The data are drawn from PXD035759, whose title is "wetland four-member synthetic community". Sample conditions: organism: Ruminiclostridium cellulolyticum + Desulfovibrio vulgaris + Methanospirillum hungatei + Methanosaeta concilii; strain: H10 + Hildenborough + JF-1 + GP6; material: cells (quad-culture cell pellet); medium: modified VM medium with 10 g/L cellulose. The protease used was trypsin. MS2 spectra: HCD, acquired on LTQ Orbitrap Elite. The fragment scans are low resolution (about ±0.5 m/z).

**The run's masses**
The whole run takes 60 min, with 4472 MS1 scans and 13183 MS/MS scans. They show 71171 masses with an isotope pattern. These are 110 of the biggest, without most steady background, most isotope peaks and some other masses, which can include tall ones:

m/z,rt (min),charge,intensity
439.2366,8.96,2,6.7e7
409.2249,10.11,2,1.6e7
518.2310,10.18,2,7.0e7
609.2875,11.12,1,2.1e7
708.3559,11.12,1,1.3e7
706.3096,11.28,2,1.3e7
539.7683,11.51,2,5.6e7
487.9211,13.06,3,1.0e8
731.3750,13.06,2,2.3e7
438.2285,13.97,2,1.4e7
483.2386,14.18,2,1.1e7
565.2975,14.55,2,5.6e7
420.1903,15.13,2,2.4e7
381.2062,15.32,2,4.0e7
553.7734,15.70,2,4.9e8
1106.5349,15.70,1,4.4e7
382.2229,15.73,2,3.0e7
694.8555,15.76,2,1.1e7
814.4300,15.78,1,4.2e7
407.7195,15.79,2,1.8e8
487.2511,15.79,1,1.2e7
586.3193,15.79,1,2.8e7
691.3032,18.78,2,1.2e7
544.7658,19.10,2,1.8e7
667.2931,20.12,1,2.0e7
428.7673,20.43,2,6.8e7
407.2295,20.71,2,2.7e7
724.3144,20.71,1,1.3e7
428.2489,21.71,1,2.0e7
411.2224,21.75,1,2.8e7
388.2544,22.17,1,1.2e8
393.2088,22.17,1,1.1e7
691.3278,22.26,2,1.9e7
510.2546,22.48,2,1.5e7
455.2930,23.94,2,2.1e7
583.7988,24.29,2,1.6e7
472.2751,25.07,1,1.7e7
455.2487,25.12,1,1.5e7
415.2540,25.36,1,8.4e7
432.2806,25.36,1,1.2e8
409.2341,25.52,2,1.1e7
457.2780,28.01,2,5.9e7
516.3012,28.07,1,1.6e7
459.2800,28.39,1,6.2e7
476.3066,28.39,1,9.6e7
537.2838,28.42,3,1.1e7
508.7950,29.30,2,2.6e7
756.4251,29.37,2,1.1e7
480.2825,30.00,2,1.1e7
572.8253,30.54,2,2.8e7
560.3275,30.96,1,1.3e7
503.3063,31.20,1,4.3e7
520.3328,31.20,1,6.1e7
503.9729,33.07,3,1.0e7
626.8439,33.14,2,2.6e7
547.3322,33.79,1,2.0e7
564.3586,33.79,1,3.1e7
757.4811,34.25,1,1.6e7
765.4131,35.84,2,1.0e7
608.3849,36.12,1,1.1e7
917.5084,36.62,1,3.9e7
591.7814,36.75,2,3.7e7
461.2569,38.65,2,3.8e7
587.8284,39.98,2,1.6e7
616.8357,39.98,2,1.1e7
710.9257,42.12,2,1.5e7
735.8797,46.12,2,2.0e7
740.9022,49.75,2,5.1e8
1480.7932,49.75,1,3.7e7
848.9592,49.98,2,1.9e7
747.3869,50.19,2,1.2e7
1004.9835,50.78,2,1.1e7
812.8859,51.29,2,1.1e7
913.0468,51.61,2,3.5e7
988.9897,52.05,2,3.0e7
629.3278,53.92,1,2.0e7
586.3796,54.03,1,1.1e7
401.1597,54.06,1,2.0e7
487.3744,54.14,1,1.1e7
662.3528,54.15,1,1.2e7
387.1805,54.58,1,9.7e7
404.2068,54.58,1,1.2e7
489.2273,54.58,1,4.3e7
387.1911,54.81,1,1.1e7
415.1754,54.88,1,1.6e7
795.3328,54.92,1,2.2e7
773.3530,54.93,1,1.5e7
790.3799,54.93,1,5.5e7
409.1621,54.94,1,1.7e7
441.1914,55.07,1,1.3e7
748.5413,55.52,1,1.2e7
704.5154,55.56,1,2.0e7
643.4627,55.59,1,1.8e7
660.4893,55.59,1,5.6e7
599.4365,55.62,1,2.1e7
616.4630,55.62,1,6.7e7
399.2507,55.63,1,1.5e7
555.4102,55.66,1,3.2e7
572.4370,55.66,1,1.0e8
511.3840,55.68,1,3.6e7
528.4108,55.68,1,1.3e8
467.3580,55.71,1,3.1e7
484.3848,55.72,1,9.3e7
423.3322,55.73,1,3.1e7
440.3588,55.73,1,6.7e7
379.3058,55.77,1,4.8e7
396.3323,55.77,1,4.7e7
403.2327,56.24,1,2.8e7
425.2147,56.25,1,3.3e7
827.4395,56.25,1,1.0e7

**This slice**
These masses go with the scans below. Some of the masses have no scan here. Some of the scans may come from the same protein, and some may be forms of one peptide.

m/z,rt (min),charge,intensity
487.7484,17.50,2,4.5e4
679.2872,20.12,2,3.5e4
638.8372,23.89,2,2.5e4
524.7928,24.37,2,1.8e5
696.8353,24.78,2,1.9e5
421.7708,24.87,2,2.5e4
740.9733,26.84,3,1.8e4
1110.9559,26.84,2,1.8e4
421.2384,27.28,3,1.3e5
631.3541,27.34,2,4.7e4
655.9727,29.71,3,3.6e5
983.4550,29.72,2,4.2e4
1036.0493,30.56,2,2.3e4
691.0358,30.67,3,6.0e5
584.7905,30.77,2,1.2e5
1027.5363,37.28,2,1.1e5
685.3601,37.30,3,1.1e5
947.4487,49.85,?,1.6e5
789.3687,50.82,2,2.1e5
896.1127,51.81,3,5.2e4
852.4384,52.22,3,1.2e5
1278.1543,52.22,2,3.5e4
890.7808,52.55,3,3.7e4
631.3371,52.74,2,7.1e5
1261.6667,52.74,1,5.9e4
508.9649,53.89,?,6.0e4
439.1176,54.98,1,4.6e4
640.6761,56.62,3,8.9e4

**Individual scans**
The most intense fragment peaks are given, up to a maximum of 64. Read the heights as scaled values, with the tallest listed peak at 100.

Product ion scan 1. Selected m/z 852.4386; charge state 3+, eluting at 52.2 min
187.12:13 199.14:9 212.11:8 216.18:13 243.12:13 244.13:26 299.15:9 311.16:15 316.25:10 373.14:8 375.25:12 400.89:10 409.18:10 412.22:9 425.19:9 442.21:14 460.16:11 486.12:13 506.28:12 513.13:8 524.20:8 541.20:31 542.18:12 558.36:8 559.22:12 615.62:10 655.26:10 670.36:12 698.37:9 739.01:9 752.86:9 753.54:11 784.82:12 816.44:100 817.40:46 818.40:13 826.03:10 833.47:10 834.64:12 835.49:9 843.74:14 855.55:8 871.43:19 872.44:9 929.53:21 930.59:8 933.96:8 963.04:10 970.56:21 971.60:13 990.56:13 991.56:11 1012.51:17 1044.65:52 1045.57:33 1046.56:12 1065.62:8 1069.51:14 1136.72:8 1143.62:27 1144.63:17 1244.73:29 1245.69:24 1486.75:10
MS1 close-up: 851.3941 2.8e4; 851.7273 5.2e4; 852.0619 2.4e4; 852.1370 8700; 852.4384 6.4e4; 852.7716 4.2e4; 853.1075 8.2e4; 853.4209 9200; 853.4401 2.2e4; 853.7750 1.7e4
Explained peaks:
ion	m/z
y3 +VEK	375.25
y4 +M	506.28
y7 +PNV	816.44
y8 +I	929.53
y9 +D	1044.65
y10 +V	1143.62
y11 +T	1244.73
y14 +GNA	1486.75
b2 +NE	244.13
b3 +E	373.14
b4 +S	460.16
b5 +V	559.22
b8 +IQA	871.43
b9 +V	970.56
b10 +V	1069.51
b4-H2O	442.21
b5-H2O	541.20
a2	216.18
y7+i	817.40
b8+i	872.44
y8+i	930.59
b9+i	971.60
y9+i	1045.57
y10+i	1144.63
y11+i	1245.69
Suggested sequence: NEESVIQAVVGNATVDIPNVMVEK
Confidence: 99%

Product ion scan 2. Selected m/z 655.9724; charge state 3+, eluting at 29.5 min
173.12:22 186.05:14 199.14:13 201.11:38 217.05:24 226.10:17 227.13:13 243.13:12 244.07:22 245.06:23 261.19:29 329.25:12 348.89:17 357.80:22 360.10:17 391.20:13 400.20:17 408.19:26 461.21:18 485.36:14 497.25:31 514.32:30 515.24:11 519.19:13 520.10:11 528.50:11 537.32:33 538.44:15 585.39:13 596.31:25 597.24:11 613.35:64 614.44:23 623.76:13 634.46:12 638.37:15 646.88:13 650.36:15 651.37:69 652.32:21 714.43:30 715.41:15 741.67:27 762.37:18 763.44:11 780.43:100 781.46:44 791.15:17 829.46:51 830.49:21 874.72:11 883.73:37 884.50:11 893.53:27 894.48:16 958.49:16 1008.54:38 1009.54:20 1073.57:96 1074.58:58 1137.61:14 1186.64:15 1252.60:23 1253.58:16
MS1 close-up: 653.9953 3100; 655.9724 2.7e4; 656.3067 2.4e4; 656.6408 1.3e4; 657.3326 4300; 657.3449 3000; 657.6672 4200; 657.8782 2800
Explained peaks:
ion	m/z
y2 +NK	261.19
y3 +F	408.19
y4 +E	537.32
y5 +N	651.37
y6 +E	780.43
y7 +L	893.53
y8 +D	1008.54
y9 +E	1137.61
y10 +D	1252.60
y15^2	883.73
b3 +KAE	329.25
b4 +A	400.20
b4^2	201.11
b5 +N	514.32
b6 +V	613.35
b7 +T	714.43
b7^2	357.80
b8 +D	829.46
b9 +E	958.49
b10 +D	1073.57
b11 +L	1186.64
y6-H2O	762.37
b5-NH3	497.25
b6-NH3	596.31
b10-H2O^2	528.50
b5+i	515.24
y4+i	538.44
b6-NH3+i	597.24
b6+i	614.44
y5+i	652.32
y6-H2O+i	763.44
y6+i	781.46
b8+i	830.49
y7+i	894.48
y8+i	1009.54
b10+i	1074.58
y10+i	1253.58
Suggested sequence: KAEANVTDEDLENEFNK
Confidence: 99%

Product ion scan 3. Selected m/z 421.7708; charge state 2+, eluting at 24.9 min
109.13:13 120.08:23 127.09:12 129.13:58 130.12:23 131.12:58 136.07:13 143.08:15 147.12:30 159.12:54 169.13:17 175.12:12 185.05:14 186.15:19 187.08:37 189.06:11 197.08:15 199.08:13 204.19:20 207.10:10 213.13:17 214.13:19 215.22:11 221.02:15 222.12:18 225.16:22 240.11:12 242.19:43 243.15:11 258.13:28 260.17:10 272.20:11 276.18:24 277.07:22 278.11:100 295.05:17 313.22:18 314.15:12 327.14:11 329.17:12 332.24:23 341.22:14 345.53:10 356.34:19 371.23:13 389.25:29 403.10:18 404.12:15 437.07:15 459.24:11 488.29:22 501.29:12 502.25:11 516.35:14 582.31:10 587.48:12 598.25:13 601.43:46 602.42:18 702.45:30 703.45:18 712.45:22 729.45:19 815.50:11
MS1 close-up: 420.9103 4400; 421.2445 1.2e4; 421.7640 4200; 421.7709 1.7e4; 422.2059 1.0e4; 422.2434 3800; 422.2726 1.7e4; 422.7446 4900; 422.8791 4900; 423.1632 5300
Explained peaks:
ion	m/z
y1 +K	147.12
y2 +E	276.18
y3 +I	389.25
y4 +V	488.29
y5 +L	601.43
y6 +Q	729.45
b2 +IQ	242.19
y1-H2O	129.13
y2-H2O	258.13
y3-H2O	371.23
y6-NH3	712.45
b2-NH3	225.16
a2	214.13
y5+i	602.42
Suggested sequence: IQLVIEK
Confidence: 99%

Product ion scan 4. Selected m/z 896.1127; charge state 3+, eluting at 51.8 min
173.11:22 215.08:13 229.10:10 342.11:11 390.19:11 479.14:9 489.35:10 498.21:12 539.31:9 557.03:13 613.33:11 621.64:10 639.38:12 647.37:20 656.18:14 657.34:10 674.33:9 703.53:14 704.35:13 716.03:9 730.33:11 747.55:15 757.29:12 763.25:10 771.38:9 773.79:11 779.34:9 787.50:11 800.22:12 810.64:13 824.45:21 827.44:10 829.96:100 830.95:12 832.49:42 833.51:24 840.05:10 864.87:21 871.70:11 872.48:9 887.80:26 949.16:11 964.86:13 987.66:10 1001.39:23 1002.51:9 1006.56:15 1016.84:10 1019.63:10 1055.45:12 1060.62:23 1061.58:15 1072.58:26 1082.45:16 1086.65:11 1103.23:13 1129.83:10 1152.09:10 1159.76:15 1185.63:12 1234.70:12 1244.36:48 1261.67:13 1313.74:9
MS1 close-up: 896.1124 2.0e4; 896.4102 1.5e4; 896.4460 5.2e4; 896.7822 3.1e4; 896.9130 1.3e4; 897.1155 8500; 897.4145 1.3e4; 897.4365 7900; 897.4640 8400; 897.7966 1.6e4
Explained peaks:
ion	m/z
y7	832.49
y9 +DI	1060.62
y10 +V	1159.76
b6	674.33
b7 +I	787.50
b17^2	871.70
b3-NH3	342.11
b12^2 or y5	621.64
y7+i	833.51
y9+i	1061.58
Suggested sequence: DNEESVIQAVVGNATVDIPNVM(+15.99)VEK
Confidence: 90%

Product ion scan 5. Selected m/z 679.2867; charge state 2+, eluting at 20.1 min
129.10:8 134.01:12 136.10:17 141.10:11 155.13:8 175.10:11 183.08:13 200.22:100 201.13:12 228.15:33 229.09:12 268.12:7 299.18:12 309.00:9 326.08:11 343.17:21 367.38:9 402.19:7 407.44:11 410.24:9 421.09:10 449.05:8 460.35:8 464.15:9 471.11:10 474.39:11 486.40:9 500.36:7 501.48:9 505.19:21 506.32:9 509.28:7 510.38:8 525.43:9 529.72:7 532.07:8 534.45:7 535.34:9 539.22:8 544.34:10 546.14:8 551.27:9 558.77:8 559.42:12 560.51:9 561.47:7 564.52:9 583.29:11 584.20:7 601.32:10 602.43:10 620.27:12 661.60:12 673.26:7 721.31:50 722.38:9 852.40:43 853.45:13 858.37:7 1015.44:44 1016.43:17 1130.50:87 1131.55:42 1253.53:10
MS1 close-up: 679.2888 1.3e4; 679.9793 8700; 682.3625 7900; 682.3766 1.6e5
Explained peaks:
ion	m/z
y1 +R	175.10
y4 +ENS	505.19
y5 +D	620.27
y6 +T	721.31
y7 +M	852.40
y8 +Y	1015.44
y9 +D	1130.50
b2 +NI	228.15
b3 +D	343.17
b3-NH3	326.08
a2	200.22
imm(Y)	136.10
y6+i	722.38
y8+i	1016.43
y9+i	1131.55
Suggested sequence: NIDYMTDENSR
Confidence: 99%

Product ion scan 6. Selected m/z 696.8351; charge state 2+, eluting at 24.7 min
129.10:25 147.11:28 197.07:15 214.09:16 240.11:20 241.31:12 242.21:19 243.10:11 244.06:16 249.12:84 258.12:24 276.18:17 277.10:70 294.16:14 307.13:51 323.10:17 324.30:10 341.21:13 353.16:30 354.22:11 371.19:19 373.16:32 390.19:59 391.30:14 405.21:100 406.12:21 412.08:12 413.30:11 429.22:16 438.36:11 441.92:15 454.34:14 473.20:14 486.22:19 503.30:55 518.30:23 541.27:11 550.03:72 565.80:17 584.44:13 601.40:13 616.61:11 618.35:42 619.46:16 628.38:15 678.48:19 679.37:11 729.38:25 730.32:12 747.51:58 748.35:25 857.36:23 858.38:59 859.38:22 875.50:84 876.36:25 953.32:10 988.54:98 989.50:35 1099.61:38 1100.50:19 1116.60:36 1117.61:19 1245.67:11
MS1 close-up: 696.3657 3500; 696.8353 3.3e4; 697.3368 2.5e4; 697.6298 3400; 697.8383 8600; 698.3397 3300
Explained peaks:
ion	m/z
y1 +K	147.11
y2 +E	276.18
y3 +N	390.19
y4 +I	503.30
y5 +D	618.35
y6 +E	747.51
y7 +Q	875.50
y7^2	438.36
y8 +L	988.54
y9 +Q	1116.60
y10 +E	1245.67
b2 +FE	277.10
b3 +Q	405.21
b4 +L	518.30
y1-H2O	129.10
y3-NH3	373.16
y6-H2O	729.38
y7-NH3	858.38
b5-H2O	628.38
a2	249.12
y9-NH3 or b9-H2O	1099.61
y3+i	391.30
b3+i	406.12
y5+i	619.46
y6+i	748.35
y7-NH3+i	859.38
y7+i	876.36
y8+i	989.50
Suggested sequence: FEQLQEDINEK
Confidence: 99%

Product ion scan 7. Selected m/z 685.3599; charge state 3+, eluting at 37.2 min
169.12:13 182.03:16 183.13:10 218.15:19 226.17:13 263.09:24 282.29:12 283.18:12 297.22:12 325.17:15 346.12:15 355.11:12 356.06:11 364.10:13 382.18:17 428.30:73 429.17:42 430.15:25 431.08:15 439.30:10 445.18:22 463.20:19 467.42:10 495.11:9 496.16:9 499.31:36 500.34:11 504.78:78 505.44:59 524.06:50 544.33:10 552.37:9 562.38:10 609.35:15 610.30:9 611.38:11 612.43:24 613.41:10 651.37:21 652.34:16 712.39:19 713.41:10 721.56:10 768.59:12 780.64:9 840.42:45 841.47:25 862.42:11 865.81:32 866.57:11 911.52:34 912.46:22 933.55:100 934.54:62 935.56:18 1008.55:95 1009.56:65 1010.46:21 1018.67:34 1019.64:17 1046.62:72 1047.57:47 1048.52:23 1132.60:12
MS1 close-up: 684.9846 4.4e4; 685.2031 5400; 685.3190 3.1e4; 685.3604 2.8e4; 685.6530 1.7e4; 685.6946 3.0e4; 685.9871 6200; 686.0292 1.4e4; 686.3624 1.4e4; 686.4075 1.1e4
Explained peaks:
ion	m/z
y5	611.38
y6 +T	712.39
y8 +GA	840.42
y9 +A	911.52
y10 +P	1008.55
y10^2	504.78
y15^2	780.64
y17^2 +GL	865.81
b4	325.17
b5 +G	382.18
b7 +LR	651.37
b10 +PAN	933.55
b10^2	467.42
b11 +L	1046.62
b11^2	524.06
b5-H2O	364.10
a3	226.17
y6+i	713.41
y8+i	841.47
y9+i	912.46
b10+i	934.54
y10+i	1009.56
b11+i	1047.57
Suggested sequence: (-17.03)-QAAAGLRPANLPAGATTTFDK
Confidence: 99%

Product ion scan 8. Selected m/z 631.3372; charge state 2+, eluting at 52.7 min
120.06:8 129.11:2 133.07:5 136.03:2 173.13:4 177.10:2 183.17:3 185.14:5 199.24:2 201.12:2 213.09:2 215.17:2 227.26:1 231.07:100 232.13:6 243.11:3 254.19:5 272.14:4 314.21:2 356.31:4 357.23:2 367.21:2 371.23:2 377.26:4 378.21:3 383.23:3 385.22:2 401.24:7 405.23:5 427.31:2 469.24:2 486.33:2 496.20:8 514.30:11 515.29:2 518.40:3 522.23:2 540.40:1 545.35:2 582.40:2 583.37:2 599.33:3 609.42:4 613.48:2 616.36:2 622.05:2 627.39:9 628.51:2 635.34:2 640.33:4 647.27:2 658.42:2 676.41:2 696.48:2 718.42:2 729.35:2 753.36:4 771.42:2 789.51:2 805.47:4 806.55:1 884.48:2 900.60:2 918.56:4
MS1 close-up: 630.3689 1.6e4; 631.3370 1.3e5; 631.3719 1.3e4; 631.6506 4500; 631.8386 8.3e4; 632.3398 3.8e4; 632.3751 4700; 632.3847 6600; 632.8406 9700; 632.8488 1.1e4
Explained peaks:
ion	m/z
y2 +PD	231.07
y3 +F	378.21
y5 +SG	522.23
y6 +I	635.34
b2 +IS	201.12
b3 +A	272.14
b4 +L	385.22
b5 +E	514.30
b6 +I	627.39
b9 +ISG	884.48
b2-H2O	183.17
b3-H2O	254.19
b5-H2O	496.20
b6-H2O	609.42
a2	173.13
a5	486.33
imm(F)	120.06
b5+i	515.29
b6+i	628.51
Suggested sequence: ISALEIISGFPD
Confidence: 99%

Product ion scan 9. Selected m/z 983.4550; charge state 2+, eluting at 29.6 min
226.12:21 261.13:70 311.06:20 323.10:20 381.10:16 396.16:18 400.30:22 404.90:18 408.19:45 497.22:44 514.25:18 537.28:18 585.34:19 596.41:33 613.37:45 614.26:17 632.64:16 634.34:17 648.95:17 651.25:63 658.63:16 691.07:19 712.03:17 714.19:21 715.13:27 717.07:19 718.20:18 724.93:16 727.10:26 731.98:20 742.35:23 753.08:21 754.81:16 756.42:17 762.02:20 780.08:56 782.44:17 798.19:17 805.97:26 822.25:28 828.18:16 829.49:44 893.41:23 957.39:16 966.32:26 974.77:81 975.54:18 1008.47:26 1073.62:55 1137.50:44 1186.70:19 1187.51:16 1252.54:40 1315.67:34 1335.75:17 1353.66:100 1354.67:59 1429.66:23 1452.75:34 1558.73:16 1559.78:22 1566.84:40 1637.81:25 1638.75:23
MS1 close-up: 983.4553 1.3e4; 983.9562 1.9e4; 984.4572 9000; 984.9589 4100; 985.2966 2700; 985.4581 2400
Same neutral mass as scan 2, in a different charge state and at about the same time. Shared peaks include scan 2's y2, y3, y4, y5, y7, y8, y9 and y10.
Explained peaks:
ion	m/z
y2 +NK	261.13
y3 +F	408.19
y4 +E	537.28
y5 +N	651.25
y7 +LE	893.41
y8 +D	1008.47
y9 +E	1137.50
y10 +D	1252.54
y11 +T	1353.66
y12 +V	1452.75
y12^2	727.10
y13 +N	1566.84
y14 +A	1637.81
b4	400.30
b5 +N	514.25
b6 +V	613.37
b7 +T	714.19
b8 +D	829.49
b10 +ED	1073.62
b11 +L	1186.70
b12 +E	1315.67
b12^2	658.63
b13 +N	1429.66
b14 +E	1558.73
y5-NH3	634.34
b3-H2O	311.06
b5-NH3	497.22
b6-NH3	596.41
a6	585.34
b14^2 or y6	780.08
precursor-H2O^2	974.77
b6+i	614.26
b11+i	1187.51
y11+i	1354.67
y14+i	1638.75
Suggested sequence: KAEANVTDEDLENEFNK
Confidence: 99%

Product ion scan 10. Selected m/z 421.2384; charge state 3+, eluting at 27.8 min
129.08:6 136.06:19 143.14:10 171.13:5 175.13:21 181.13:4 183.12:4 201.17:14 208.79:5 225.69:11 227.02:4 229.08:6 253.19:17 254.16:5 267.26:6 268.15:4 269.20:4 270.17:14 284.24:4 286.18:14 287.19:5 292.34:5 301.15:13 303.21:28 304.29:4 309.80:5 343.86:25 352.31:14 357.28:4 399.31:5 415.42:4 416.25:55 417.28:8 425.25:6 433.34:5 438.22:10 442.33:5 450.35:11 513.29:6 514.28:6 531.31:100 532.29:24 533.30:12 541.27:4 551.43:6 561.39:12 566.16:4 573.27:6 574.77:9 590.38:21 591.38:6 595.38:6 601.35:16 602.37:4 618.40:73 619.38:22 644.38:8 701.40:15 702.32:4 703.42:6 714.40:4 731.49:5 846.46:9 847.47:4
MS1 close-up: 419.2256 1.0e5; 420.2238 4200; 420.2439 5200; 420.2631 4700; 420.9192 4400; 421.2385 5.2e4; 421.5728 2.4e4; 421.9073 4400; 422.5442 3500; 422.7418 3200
Explained peaks:
ion	m/z
y1 +R	175.13
y2 +Q	303.21
y3 +L	416.25
y4 +D	531.31
y5 +L	644.38
y6 +G	701.40
y9^2 +RYQ	574.77
b2 +LR	270.17
b3 +Y	433.34
b4 +Q	561.39
b5 +G	618.40
b5^2	309.80
b6 +L	731.49
b7 +D	846.46
y2-NH3	286.18
y4-H2O	513.29
y4-NH3	514.28
b2-NH3	253.19
b5-NH3	601.35
b6-NH3	714.40
b5-NH3^2 or b5-H2O^2	301.15
imm(Y)	136.06
y3+i	417.28
y4+i	532.29
b5-NH3+i	602.37
b5+i	619.38
y6+i	702.32
b7+i	847.47
Suggested sequence: LRYQGLDLQR
Confidence: 99%

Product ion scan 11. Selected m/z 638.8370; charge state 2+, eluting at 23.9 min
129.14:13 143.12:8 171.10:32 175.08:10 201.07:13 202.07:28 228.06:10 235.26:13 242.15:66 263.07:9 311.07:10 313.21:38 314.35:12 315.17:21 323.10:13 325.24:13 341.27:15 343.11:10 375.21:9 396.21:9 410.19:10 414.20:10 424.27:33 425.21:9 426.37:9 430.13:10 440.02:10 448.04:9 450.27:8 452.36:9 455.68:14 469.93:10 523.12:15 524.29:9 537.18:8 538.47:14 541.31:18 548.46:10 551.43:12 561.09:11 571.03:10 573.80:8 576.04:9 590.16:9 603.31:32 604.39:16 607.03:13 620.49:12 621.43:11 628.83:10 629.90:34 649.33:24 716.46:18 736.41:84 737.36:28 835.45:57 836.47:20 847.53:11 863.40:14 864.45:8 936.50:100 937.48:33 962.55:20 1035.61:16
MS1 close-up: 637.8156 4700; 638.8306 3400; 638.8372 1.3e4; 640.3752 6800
Explained peaks:
ion	m/z
y1 +R	175.08
y6	649.33
y6^2	325.24
y7 +S	736.41
y8 +V	835.45
y9 +T	936.50
y10 +V	1035.61
b2 +LG	171.10
b3 +A	242.15
b4 +V	341.27
b6 +TV	541.31
b5-H2O	424.27
a2	143.12
a4	313.21
precursor-H2O^2	629.90
b5-H2O+i	425.21
y7+i	737.36
y8+i	836.47
y9+i	937.48
Suggested sequence: LGAVTVSTNMAGR
Confidence: 99%

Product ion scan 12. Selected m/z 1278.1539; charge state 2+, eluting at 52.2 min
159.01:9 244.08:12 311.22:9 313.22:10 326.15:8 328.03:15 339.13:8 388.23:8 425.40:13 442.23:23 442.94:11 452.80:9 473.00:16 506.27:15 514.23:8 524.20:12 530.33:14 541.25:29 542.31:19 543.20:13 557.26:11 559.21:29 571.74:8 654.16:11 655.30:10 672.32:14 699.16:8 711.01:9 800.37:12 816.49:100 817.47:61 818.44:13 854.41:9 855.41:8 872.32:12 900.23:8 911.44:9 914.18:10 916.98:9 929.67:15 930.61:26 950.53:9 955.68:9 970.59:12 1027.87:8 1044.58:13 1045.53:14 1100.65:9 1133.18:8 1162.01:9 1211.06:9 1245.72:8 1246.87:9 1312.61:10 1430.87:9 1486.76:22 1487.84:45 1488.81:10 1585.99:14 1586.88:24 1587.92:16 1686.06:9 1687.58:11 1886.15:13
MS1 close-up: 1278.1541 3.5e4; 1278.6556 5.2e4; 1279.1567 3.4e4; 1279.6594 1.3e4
The same neutral mass as scan 1, at another charge and at about the same time. The peaks in common include scan 1's b2, b5, b9, y4, y7, y8, y9 and y14.
Explained peaks:
ion	m/z
y4	506.27
y7 +PNV	816.49
y8 +I	929.67
y9 +D	1044.58
y14	1486.76
y15 +V	1585.99
b2 +NE	244.08
b5 +ESV	559.21
b6 +I	672.32
b7 +Q	800.37
b9 +AV	970.59
y8-H2O	911.44
b4-H2O	442.23
b5-H2O	541.25
b8-NH3	854.41
y7+i	817.47
Suggested sequence: NEESVIQAVVGNATVDIPNVMVEK
Confidence: 90%

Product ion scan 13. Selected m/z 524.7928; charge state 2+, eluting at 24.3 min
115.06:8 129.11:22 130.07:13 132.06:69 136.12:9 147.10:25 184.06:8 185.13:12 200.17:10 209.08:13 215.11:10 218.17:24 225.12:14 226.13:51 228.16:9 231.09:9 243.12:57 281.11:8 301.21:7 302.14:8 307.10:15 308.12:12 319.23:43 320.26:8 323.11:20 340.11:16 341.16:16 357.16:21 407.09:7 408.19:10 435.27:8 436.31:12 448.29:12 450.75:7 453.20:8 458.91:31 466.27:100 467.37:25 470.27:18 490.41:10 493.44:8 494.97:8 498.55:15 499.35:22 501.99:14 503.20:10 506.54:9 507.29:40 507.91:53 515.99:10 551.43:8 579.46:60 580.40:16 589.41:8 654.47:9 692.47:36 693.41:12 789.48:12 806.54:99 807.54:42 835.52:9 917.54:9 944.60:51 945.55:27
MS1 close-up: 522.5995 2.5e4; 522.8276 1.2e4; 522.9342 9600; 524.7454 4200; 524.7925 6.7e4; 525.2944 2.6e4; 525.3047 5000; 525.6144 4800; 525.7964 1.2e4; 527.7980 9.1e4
Explained peaks:
ion	m/z
y1 +K	147.10
y2 +A	218.17
y3 +T	319.23
y4 +F	466.27
y5 +I	579.46
y6 +L	692.47
y7 +N	806.54
b2 +NQ	243.12
b3 +N	357.16
b4 +L	470.27
y1-H2O	129.11
y2-H2O	200.17
y3-H2O	301.21
y3-NH3	302.14
y4-H2O	448.29
y5-H2O^2	281.11
y7-NH3	789.48
y8-NH3	917.54
b2-H2O	225.12
b2-NH3	226.13
b3-NH3	340.11
b4-NH3	453.20
a2	215.11
precursor-H2O^2	515.99
y4+i	467.37
y5+i	580.40
y6+i	693.41
y7+i	807.54
Suggested sequence: NQNLIFTAK
Confidence: 99%

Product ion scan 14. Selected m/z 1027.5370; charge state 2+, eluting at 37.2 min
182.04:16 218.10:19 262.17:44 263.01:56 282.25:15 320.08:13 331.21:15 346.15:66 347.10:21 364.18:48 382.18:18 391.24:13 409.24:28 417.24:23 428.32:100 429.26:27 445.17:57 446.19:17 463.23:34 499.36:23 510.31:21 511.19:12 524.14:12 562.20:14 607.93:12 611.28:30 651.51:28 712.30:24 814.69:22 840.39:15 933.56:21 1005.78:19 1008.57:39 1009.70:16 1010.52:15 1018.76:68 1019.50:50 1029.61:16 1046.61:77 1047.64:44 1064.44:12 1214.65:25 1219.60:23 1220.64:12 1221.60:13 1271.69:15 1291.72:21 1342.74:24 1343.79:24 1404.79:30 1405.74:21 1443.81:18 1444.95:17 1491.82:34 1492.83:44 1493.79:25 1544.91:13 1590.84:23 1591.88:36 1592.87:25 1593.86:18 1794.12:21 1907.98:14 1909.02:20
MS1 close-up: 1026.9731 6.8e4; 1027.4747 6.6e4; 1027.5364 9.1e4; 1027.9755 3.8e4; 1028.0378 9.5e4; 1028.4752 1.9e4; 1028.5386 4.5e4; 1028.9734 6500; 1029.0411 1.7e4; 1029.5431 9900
The same neutral mass as scan 7, at another charge and at about the same time. Recurring here: that scan's b5, b7, b10, b11, y5, y6, y8 and y10.
Explained peaks:
ion	m/z
y2 +DK	262.17
y3 +F	409.24
y4 +T	510.31
y5 +T	611.28
y6 +T	712.30
y8 +GA	840.39
y10 +PA	1008.57
b5	382.18
b7 +LR	651.51
b10 +PAN	933.56
b11 +L	1046.61
b13 +PA	1214.65
b13^2	607.93
b14 +G	1271.69
b15 +A	1342.74
b16 +T	1443.81
b17 +T	1544.91
b20 +TFD	1907.98
y3-H2O	391.24
b5-H2O	364.18
b11-NH3	1029.61
precursor-H2O^2	1018.76
precursor-NH3^2	1019.50
y10+i	1009.70
b11+i	1047.64
b15+i	1343.79
b16+i	1444.95
b20+i	1909.02
Suggested sequence: (-17.03)-QAAAGLRPANLPAGATTTFDK
Confidence: 99%

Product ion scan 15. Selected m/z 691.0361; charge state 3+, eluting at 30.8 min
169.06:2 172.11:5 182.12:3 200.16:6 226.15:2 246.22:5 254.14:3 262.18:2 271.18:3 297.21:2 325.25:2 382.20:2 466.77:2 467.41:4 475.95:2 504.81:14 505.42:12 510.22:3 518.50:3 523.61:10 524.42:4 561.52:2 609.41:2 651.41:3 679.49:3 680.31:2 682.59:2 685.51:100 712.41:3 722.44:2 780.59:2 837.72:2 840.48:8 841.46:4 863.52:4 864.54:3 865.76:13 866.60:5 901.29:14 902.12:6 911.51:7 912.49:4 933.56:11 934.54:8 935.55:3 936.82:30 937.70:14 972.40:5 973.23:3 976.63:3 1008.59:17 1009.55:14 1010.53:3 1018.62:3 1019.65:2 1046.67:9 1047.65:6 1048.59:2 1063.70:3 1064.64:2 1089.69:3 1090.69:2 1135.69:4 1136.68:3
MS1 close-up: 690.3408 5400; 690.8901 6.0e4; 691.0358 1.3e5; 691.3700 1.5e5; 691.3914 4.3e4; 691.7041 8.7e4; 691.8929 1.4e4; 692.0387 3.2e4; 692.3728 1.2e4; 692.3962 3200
Relative to scan 14, this peptide measures about 17.03 Da heavier. Shared peaks include that scan's y2, y4, y6, y8 and y10. Shifted by that mass: scan 14's b11 to 1063.70.
Explained peaks:
ion	m/z
y2 +DK	262.18
y4 +TF	510.22
y6 +TT	712.41
y8 +GA	840.48
y9 +A	911.51
y10 +P	1008.59
y10^2	504.81
y11^2 +L	561.52
y15^2	780.59
y17^2 +GL	865.76
y18^2 +A	901.29
y19^2 +A	936.82
b2 +QA	200.16
b3 +A	271.18
b11	1063.70
b2-H2O	182.12
b3-NH3	254.14
b4-NH3	325.25
b5-NH3	382.20
b7-NH3	651.41
b10-NH3	933.56
b11-NH3	1046.67
b11-H2O^2	523.61
a2	172.11
precursor-H2O^3	685.51
y8+i	841.46
y9+i	912.49
b10-NH3+i	934.54
y10+i	1009.55
b11-NH3+i	1047.65
b11+i	1064.64
Suggested sequence: QAAAGLRPANLPAGATTTFDK
Confidence: 99%

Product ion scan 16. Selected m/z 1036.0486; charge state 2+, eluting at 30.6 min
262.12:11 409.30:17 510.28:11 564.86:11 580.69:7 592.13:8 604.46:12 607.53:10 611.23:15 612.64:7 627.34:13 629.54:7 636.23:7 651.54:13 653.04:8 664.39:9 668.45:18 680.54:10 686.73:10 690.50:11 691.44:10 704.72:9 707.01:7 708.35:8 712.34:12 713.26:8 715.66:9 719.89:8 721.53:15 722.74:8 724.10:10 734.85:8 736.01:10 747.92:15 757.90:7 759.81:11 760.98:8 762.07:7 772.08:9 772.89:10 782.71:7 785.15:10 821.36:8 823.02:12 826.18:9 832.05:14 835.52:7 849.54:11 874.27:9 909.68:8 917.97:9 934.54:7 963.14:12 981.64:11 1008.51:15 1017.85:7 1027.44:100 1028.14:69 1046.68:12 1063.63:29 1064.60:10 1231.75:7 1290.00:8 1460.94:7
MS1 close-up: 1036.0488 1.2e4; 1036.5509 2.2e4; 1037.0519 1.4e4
Same neutral mass as scan 15, in a different charge state and at about the same time. Shared peaks include scan 15's b11, y2, y4, y6 and y10.
Explained peaks:
ion	m/z
y2 +DK	262.12
y3 +F	409.30
y4 +T	510.28
y5 +T	611.23
y6 +T	712.34
y10	1008.51
b7	668.45
b11	1063.63
b13 +PA	1231.75
b15^2 +GA	680.54
b16 +T	1460.94
b18^2 +TT	832.05
b11-NH3	1046.68
b20^2 or y20-H2O^2	963.14
precursor-H2O^2	1027.44
b11+i	1064.60
Suggested sequence: QAAAGLRPANLPAGATTTFDK
Confidence: 99%

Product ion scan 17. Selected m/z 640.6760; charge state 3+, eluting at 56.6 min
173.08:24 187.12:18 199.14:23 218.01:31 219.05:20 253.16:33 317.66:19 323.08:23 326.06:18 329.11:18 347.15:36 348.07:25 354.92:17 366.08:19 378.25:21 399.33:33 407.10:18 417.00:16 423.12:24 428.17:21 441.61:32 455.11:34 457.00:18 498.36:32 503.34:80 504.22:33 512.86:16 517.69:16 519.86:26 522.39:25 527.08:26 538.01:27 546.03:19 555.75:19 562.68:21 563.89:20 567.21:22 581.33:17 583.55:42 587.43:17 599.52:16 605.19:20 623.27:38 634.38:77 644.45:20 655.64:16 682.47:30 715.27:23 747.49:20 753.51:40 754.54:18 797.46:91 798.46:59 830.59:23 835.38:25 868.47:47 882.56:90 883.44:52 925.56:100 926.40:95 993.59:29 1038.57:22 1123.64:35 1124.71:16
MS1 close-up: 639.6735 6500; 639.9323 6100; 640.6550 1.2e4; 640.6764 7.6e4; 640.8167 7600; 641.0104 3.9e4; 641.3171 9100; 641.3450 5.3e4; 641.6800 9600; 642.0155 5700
Explained peaks:
ion	m/z
y2 +AK	218.01
y3 +E	347.15
y5 +GV	503.34
y6 +M	634.38
y7 +Y	797.46
y7^2	399.33
y8 +A	868.47
y9 +G	925.56
y10 +L	1038.57
y10^2	519.86
b7	753.51
b8 +E	882.56
b9^2 +L	498.36
b10^2 +G	527.08
b11 +A	1123.64
b11^2	562.68
a2	173.08
y5+i	504.22
b7+i	754.54
y7+i	798.46
b8+i	883.44
b11+i	1124.71
Suggested sequence: VTVKPEVELGAYMGVEAK
Confidence: 99%

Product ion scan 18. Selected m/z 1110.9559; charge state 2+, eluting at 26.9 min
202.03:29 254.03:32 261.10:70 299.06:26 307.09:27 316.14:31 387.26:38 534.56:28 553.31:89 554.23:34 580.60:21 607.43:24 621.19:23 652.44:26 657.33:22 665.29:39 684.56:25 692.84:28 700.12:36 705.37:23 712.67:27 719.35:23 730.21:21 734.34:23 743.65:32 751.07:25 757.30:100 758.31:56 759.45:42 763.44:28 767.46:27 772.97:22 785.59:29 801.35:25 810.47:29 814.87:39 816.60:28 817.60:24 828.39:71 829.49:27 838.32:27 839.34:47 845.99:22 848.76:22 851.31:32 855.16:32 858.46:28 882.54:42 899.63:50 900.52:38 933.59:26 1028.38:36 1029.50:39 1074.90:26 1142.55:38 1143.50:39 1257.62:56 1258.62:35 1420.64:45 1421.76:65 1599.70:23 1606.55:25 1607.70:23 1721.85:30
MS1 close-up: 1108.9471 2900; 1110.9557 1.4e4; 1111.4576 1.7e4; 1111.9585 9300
Explained peaks:
ion	m/z
y2 +NK	261.10
y4 +YE	553.31
y5 +F	700.12
y6 +G	757.30
y7 +A	828.39
y8 +A	899.63
y9 +E	1028.38
y10 +N	1142.55
y11 +D	1257.62
y12 +Y	1420.64
y14 +GE	1606.55
b2 +NS	202.03
b3 +N	316.14
b4 +A	387.26
b8	801.35
y7-H2O	810.47
b3-NH3	299.06
y4+i	554.23
y6+i	758.31
y7+i	829.49
y11+i	1258.62
y14+i	1607.70
Suggested sequence: NSNANNGEYDNEAAGFYENK
Confidence: 99%

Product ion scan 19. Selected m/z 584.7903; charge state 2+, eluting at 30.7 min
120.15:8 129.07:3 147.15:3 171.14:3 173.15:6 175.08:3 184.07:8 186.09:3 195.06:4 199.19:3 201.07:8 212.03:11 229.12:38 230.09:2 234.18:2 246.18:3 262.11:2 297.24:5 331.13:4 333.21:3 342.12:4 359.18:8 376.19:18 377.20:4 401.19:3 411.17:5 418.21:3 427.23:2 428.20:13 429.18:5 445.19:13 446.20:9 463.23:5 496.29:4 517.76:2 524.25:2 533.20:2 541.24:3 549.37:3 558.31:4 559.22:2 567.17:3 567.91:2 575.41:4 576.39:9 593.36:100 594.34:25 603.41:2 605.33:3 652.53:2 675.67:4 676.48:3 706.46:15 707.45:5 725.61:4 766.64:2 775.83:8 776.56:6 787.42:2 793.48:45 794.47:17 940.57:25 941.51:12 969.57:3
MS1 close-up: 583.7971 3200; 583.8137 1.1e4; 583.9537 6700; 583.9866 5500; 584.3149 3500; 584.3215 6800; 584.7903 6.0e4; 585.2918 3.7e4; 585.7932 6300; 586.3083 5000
Explained peaks:
ion	m/z
y1 +R	175.08
y3 +TG	333.21
y4 +Y	496.29
y5 +P	593.36
y5^2	297.24
y6 +I	706.46
y7 +S	793.48
y8 +F	940.57
b2 +NN	229.12
b3 +F	376.19
b4 +S	463.23
y5-H2O	575.41
b2-NH3	212.03
b3-NH3	359.18
b4-H2O	445.19
b5-H2O	558.31
a2	201.07
imm(F)	120.15
b3+i	377.20
y5+i	594.34
y6+i	707.45
y7+i	794.47
y8+i	941.51
Suggested sequence: NNFSIPYTGR
Confidence: 99%

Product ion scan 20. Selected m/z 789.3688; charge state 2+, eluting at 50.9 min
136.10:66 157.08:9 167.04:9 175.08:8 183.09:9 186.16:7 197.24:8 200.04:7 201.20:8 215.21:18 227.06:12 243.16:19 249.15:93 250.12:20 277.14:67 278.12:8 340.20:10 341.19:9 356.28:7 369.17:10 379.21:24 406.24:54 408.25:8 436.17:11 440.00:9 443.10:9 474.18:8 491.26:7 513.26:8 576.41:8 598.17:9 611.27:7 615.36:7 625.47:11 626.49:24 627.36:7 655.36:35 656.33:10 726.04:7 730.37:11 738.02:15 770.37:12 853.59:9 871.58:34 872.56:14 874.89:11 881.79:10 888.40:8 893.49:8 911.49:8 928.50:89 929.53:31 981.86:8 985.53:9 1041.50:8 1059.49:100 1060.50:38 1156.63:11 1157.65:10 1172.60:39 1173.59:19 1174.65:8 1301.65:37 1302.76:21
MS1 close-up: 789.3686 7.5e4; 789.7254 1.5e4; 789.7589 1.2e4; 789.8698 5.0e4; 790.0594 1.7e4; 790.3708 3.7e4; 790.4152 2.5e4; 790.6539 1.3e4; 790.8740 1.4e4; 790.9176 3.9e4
Explained peaks:
ion	m/z
y1 +R	175.08
y3 +GF	379.21
y5 +FE	655.36
y6 +D	770.37
y7 +T	871.58
y7^2	436.17
y8 +G	928.50
y9 +M	1059.49
y10 +I	1172.60
y11 +E	1301.65
b2 +YL	277.14
b3 +E	406.24
y1-H2O	157.08
y8-NH3	911.49
y9-H2O	1041.50
a2	249.15
y5+i	656.33
y7+i	872.56
y8+i	929.53
y9+i	1060.50
y10+i	1173.59
y11+i	1302.76
Suggested sequence: YLEIMGTDFEGFR
Confidence: 99%

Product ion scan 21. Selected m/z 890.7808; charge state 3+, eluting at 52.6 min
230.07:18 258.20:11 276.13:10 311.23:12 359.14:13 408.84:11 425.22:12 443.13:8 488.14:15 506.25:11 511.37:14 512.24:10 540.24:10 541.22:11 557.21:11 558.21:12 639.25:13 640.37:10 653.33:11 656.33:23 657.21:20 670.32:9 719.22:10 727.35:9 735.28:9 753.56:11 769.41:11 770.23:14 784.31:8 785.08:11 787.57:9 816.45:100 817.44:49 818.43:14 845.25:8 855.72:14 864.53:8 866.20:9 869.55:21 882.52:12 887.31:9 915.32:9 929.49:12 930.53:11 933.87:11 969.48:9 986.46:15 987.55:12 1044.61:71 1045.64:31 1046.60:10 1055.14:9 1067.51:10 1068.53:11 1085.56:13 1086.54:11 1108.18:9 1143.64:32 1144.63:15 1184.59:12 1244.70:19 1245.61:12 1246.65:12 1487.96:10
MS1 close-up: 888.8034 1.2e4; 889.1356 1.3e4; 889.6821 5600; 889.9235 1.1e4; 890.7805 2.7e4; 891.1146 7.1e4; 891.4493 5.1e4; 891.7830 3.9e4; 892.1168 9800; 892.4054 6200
Against scan 4, this peptide measures about 16.00 Da lighter. Moved by the same mass: scan 4's y7 to 816.45, y9 to 1044.61, y10 to 1143.64.
Explained peaks:
ion	m/z
y2 +EK	276.13
y4 +MV	506.25
y7 +PNV	816.45
y7^2	408.84
y8 +I	929.49
y9 +D	1044.61
y10 +V	1143.64
y11 +T	1244.70
b2 +DN	230.07
b3 +E	359.14
b4 +E	488.14
b8	915.32
b9 +A	986.46
b10 +V	1085.56
b11 +V	1184.59
y2-H2O	258.20
b5-H2O	557.21
b5-NH3	558.21
b6-H2O	656.33
b7-H2O	769.41
b9-NH3	969.48
b10-H2O	1067.51
b10-NH3	1068.53
y7+i	817.44
b9+i	987.55
y9+i	1045.64
b10+i	1086.54
y10+i	1144.63
y11+i	1245.61
Suggested sequence: DNEESVIQAVVGNATVDIPNVMVEK
Confidence: 99%

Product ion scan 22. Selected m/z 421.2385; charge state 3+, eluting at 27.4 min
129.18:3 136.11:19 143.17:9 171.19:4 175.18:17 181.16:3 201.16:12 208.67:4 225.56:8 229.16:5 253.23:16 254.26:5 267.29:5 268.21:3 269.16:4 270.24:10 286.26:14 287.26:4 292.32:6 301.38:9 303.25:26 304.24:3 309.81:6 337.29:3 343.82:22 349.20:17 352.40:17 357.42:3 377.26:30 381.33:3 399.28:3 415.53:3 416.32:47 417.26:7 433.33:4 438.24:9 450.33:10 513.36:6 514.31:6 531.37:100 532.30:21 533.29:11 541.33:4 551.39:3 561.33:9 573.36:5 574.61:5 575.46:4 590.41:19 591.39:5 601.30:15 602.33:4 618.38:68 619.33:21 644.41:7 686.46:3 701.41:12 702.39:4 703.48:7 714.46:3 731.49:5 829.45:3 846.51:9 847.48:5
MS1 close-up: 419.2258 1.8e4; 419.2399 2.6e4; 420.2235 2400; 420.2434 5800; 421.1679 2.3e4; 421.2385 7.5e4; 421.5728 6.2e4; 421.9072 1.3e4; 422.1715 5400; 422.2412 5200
The same precursor as scan 10 and at about the same time. Shared peaks include that scan's b6, b7, y1, y2, y3, y4, y5 and y6.
Explained peaks:
ion	m/z
y1 +R	175.18
y2 +Q	303.25
y3 +L	416.32
y4 +D	531.37
y5 +L	644.41
y6 +G	701.41
b2 +LR	270.24
b3 +Y	433.33
b4 +Q	561.33
b5 +G	618.38
b5^2	309.81
b6 +L	731.49
b7 +D	846.51
y2-NH3	286.26
y3-NH3	399.28
y4-H2O	513.36
y4-NH3	514.31
b2-NH3	253.23
b6-NH3	714.46
imm(Y)	136.11
y3+i	417.26
y4+i	532.30
b5+i	619.33
y6+i	702.39
b7+i	847.48
Suggested sequence: LRYQGLDLQR
Confidence: 99%

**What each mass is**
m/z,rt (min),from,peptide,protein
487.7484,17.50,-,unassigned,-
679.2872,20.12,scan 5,NIDYMTDENSR,secA
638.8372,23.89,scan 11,LGAVTVSTNMAGR,secA
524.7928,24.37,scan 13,NQNLIFTAK,tig
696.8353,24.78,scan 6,FEQLQEDINEK,secA
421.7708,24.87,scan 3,IQLVIEK,tig
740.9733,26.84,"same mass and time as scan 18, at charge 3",NSNANNGEYDNEAAGFYENK,a variant or close relative of S-layer domain protein (B8I097)
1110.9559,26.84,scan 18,NSNANNGEYDNEAAGFYENK,a variant or close relative of S-layer domain protein (B8I097)
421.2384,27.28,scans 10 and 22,LRYQGLDLQR,tig
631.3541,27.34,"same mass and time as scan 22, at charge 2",LRYQGLDLQR,tig
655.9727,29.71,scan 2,KAEANVTDEDLENEFNK,tig
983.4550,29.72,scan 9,KAEANVTDEDLENEFNK,tig
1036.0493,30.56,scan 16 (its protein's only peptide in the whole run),QAAAGLRPANLPAGATTTFDK,Porin (Q72DY0) (rests on one peptide)
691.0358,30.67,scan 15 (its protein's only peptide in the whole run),QAAAGLRPANLPAGATTTFDK,Porin (Q72DY0) (rests on one peptide)
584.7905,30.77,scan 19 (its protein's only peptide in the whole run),NNFSIPYTGR,HI0933 family protein (B8I9F8) (rests on one peptide)
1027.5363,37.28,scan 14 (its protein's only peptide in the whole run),(-17.03)-QAAAGLRPANLPAGATTTFDK,Porin (Q72DY0) (rests on one peptide)
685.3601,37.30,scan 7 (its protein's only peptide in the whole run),(-17.03)-QAAAGLRPANLPAGATTTFDK,Porin (Q72DY0) (rests on one peptide)
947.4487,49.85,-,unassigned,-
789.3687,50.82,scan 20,YLEIMGTDFEGFR,tig
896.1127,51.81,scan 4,DNEESVIQAVVGNATVDIPNVM(+15.99)VEK,tig
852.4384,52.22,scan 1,NEESVIQAVVGNATVDIPNVMVEK,tig
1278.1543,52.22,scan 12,NEESVIQAVVGNATVDIPNVMVEK,tig
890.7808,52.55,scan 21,DNEESVIQAVVGNATVDIPNVMVEK,tig
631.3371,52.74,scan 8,ISALEIISGFPD,S-layer domain protein (B8I097)
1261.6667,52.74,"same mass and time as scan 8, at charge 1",ISALEIISGFPD,S-layer domain protein (B8I097)
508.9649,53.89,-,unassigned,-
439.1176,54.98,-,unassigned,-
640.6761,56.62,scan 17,VTVKPEVELGAYMGVEAK,tig

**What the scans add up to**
- Scans 1, 2, 3, 4, 9, 10, 12, 13, 17, 20, 21 and 22: 8 peptides of Trigger factor (tig, B8I8F4). These scans cover residues 101-144, 286-310, 323-345 and 358-364 of its 428 residues.
- Scans 5, 6 and 11: 3 peptides of Protein translocase subunit SecA (secA, B8I4V4). These scans cover residues 254-264, 484-496 and 711-721 of its 769 residues.
- Scans 8 and 18: 2 peptides of S-layer domain protein (Ccel_3132, B8I097) or of its close relatives.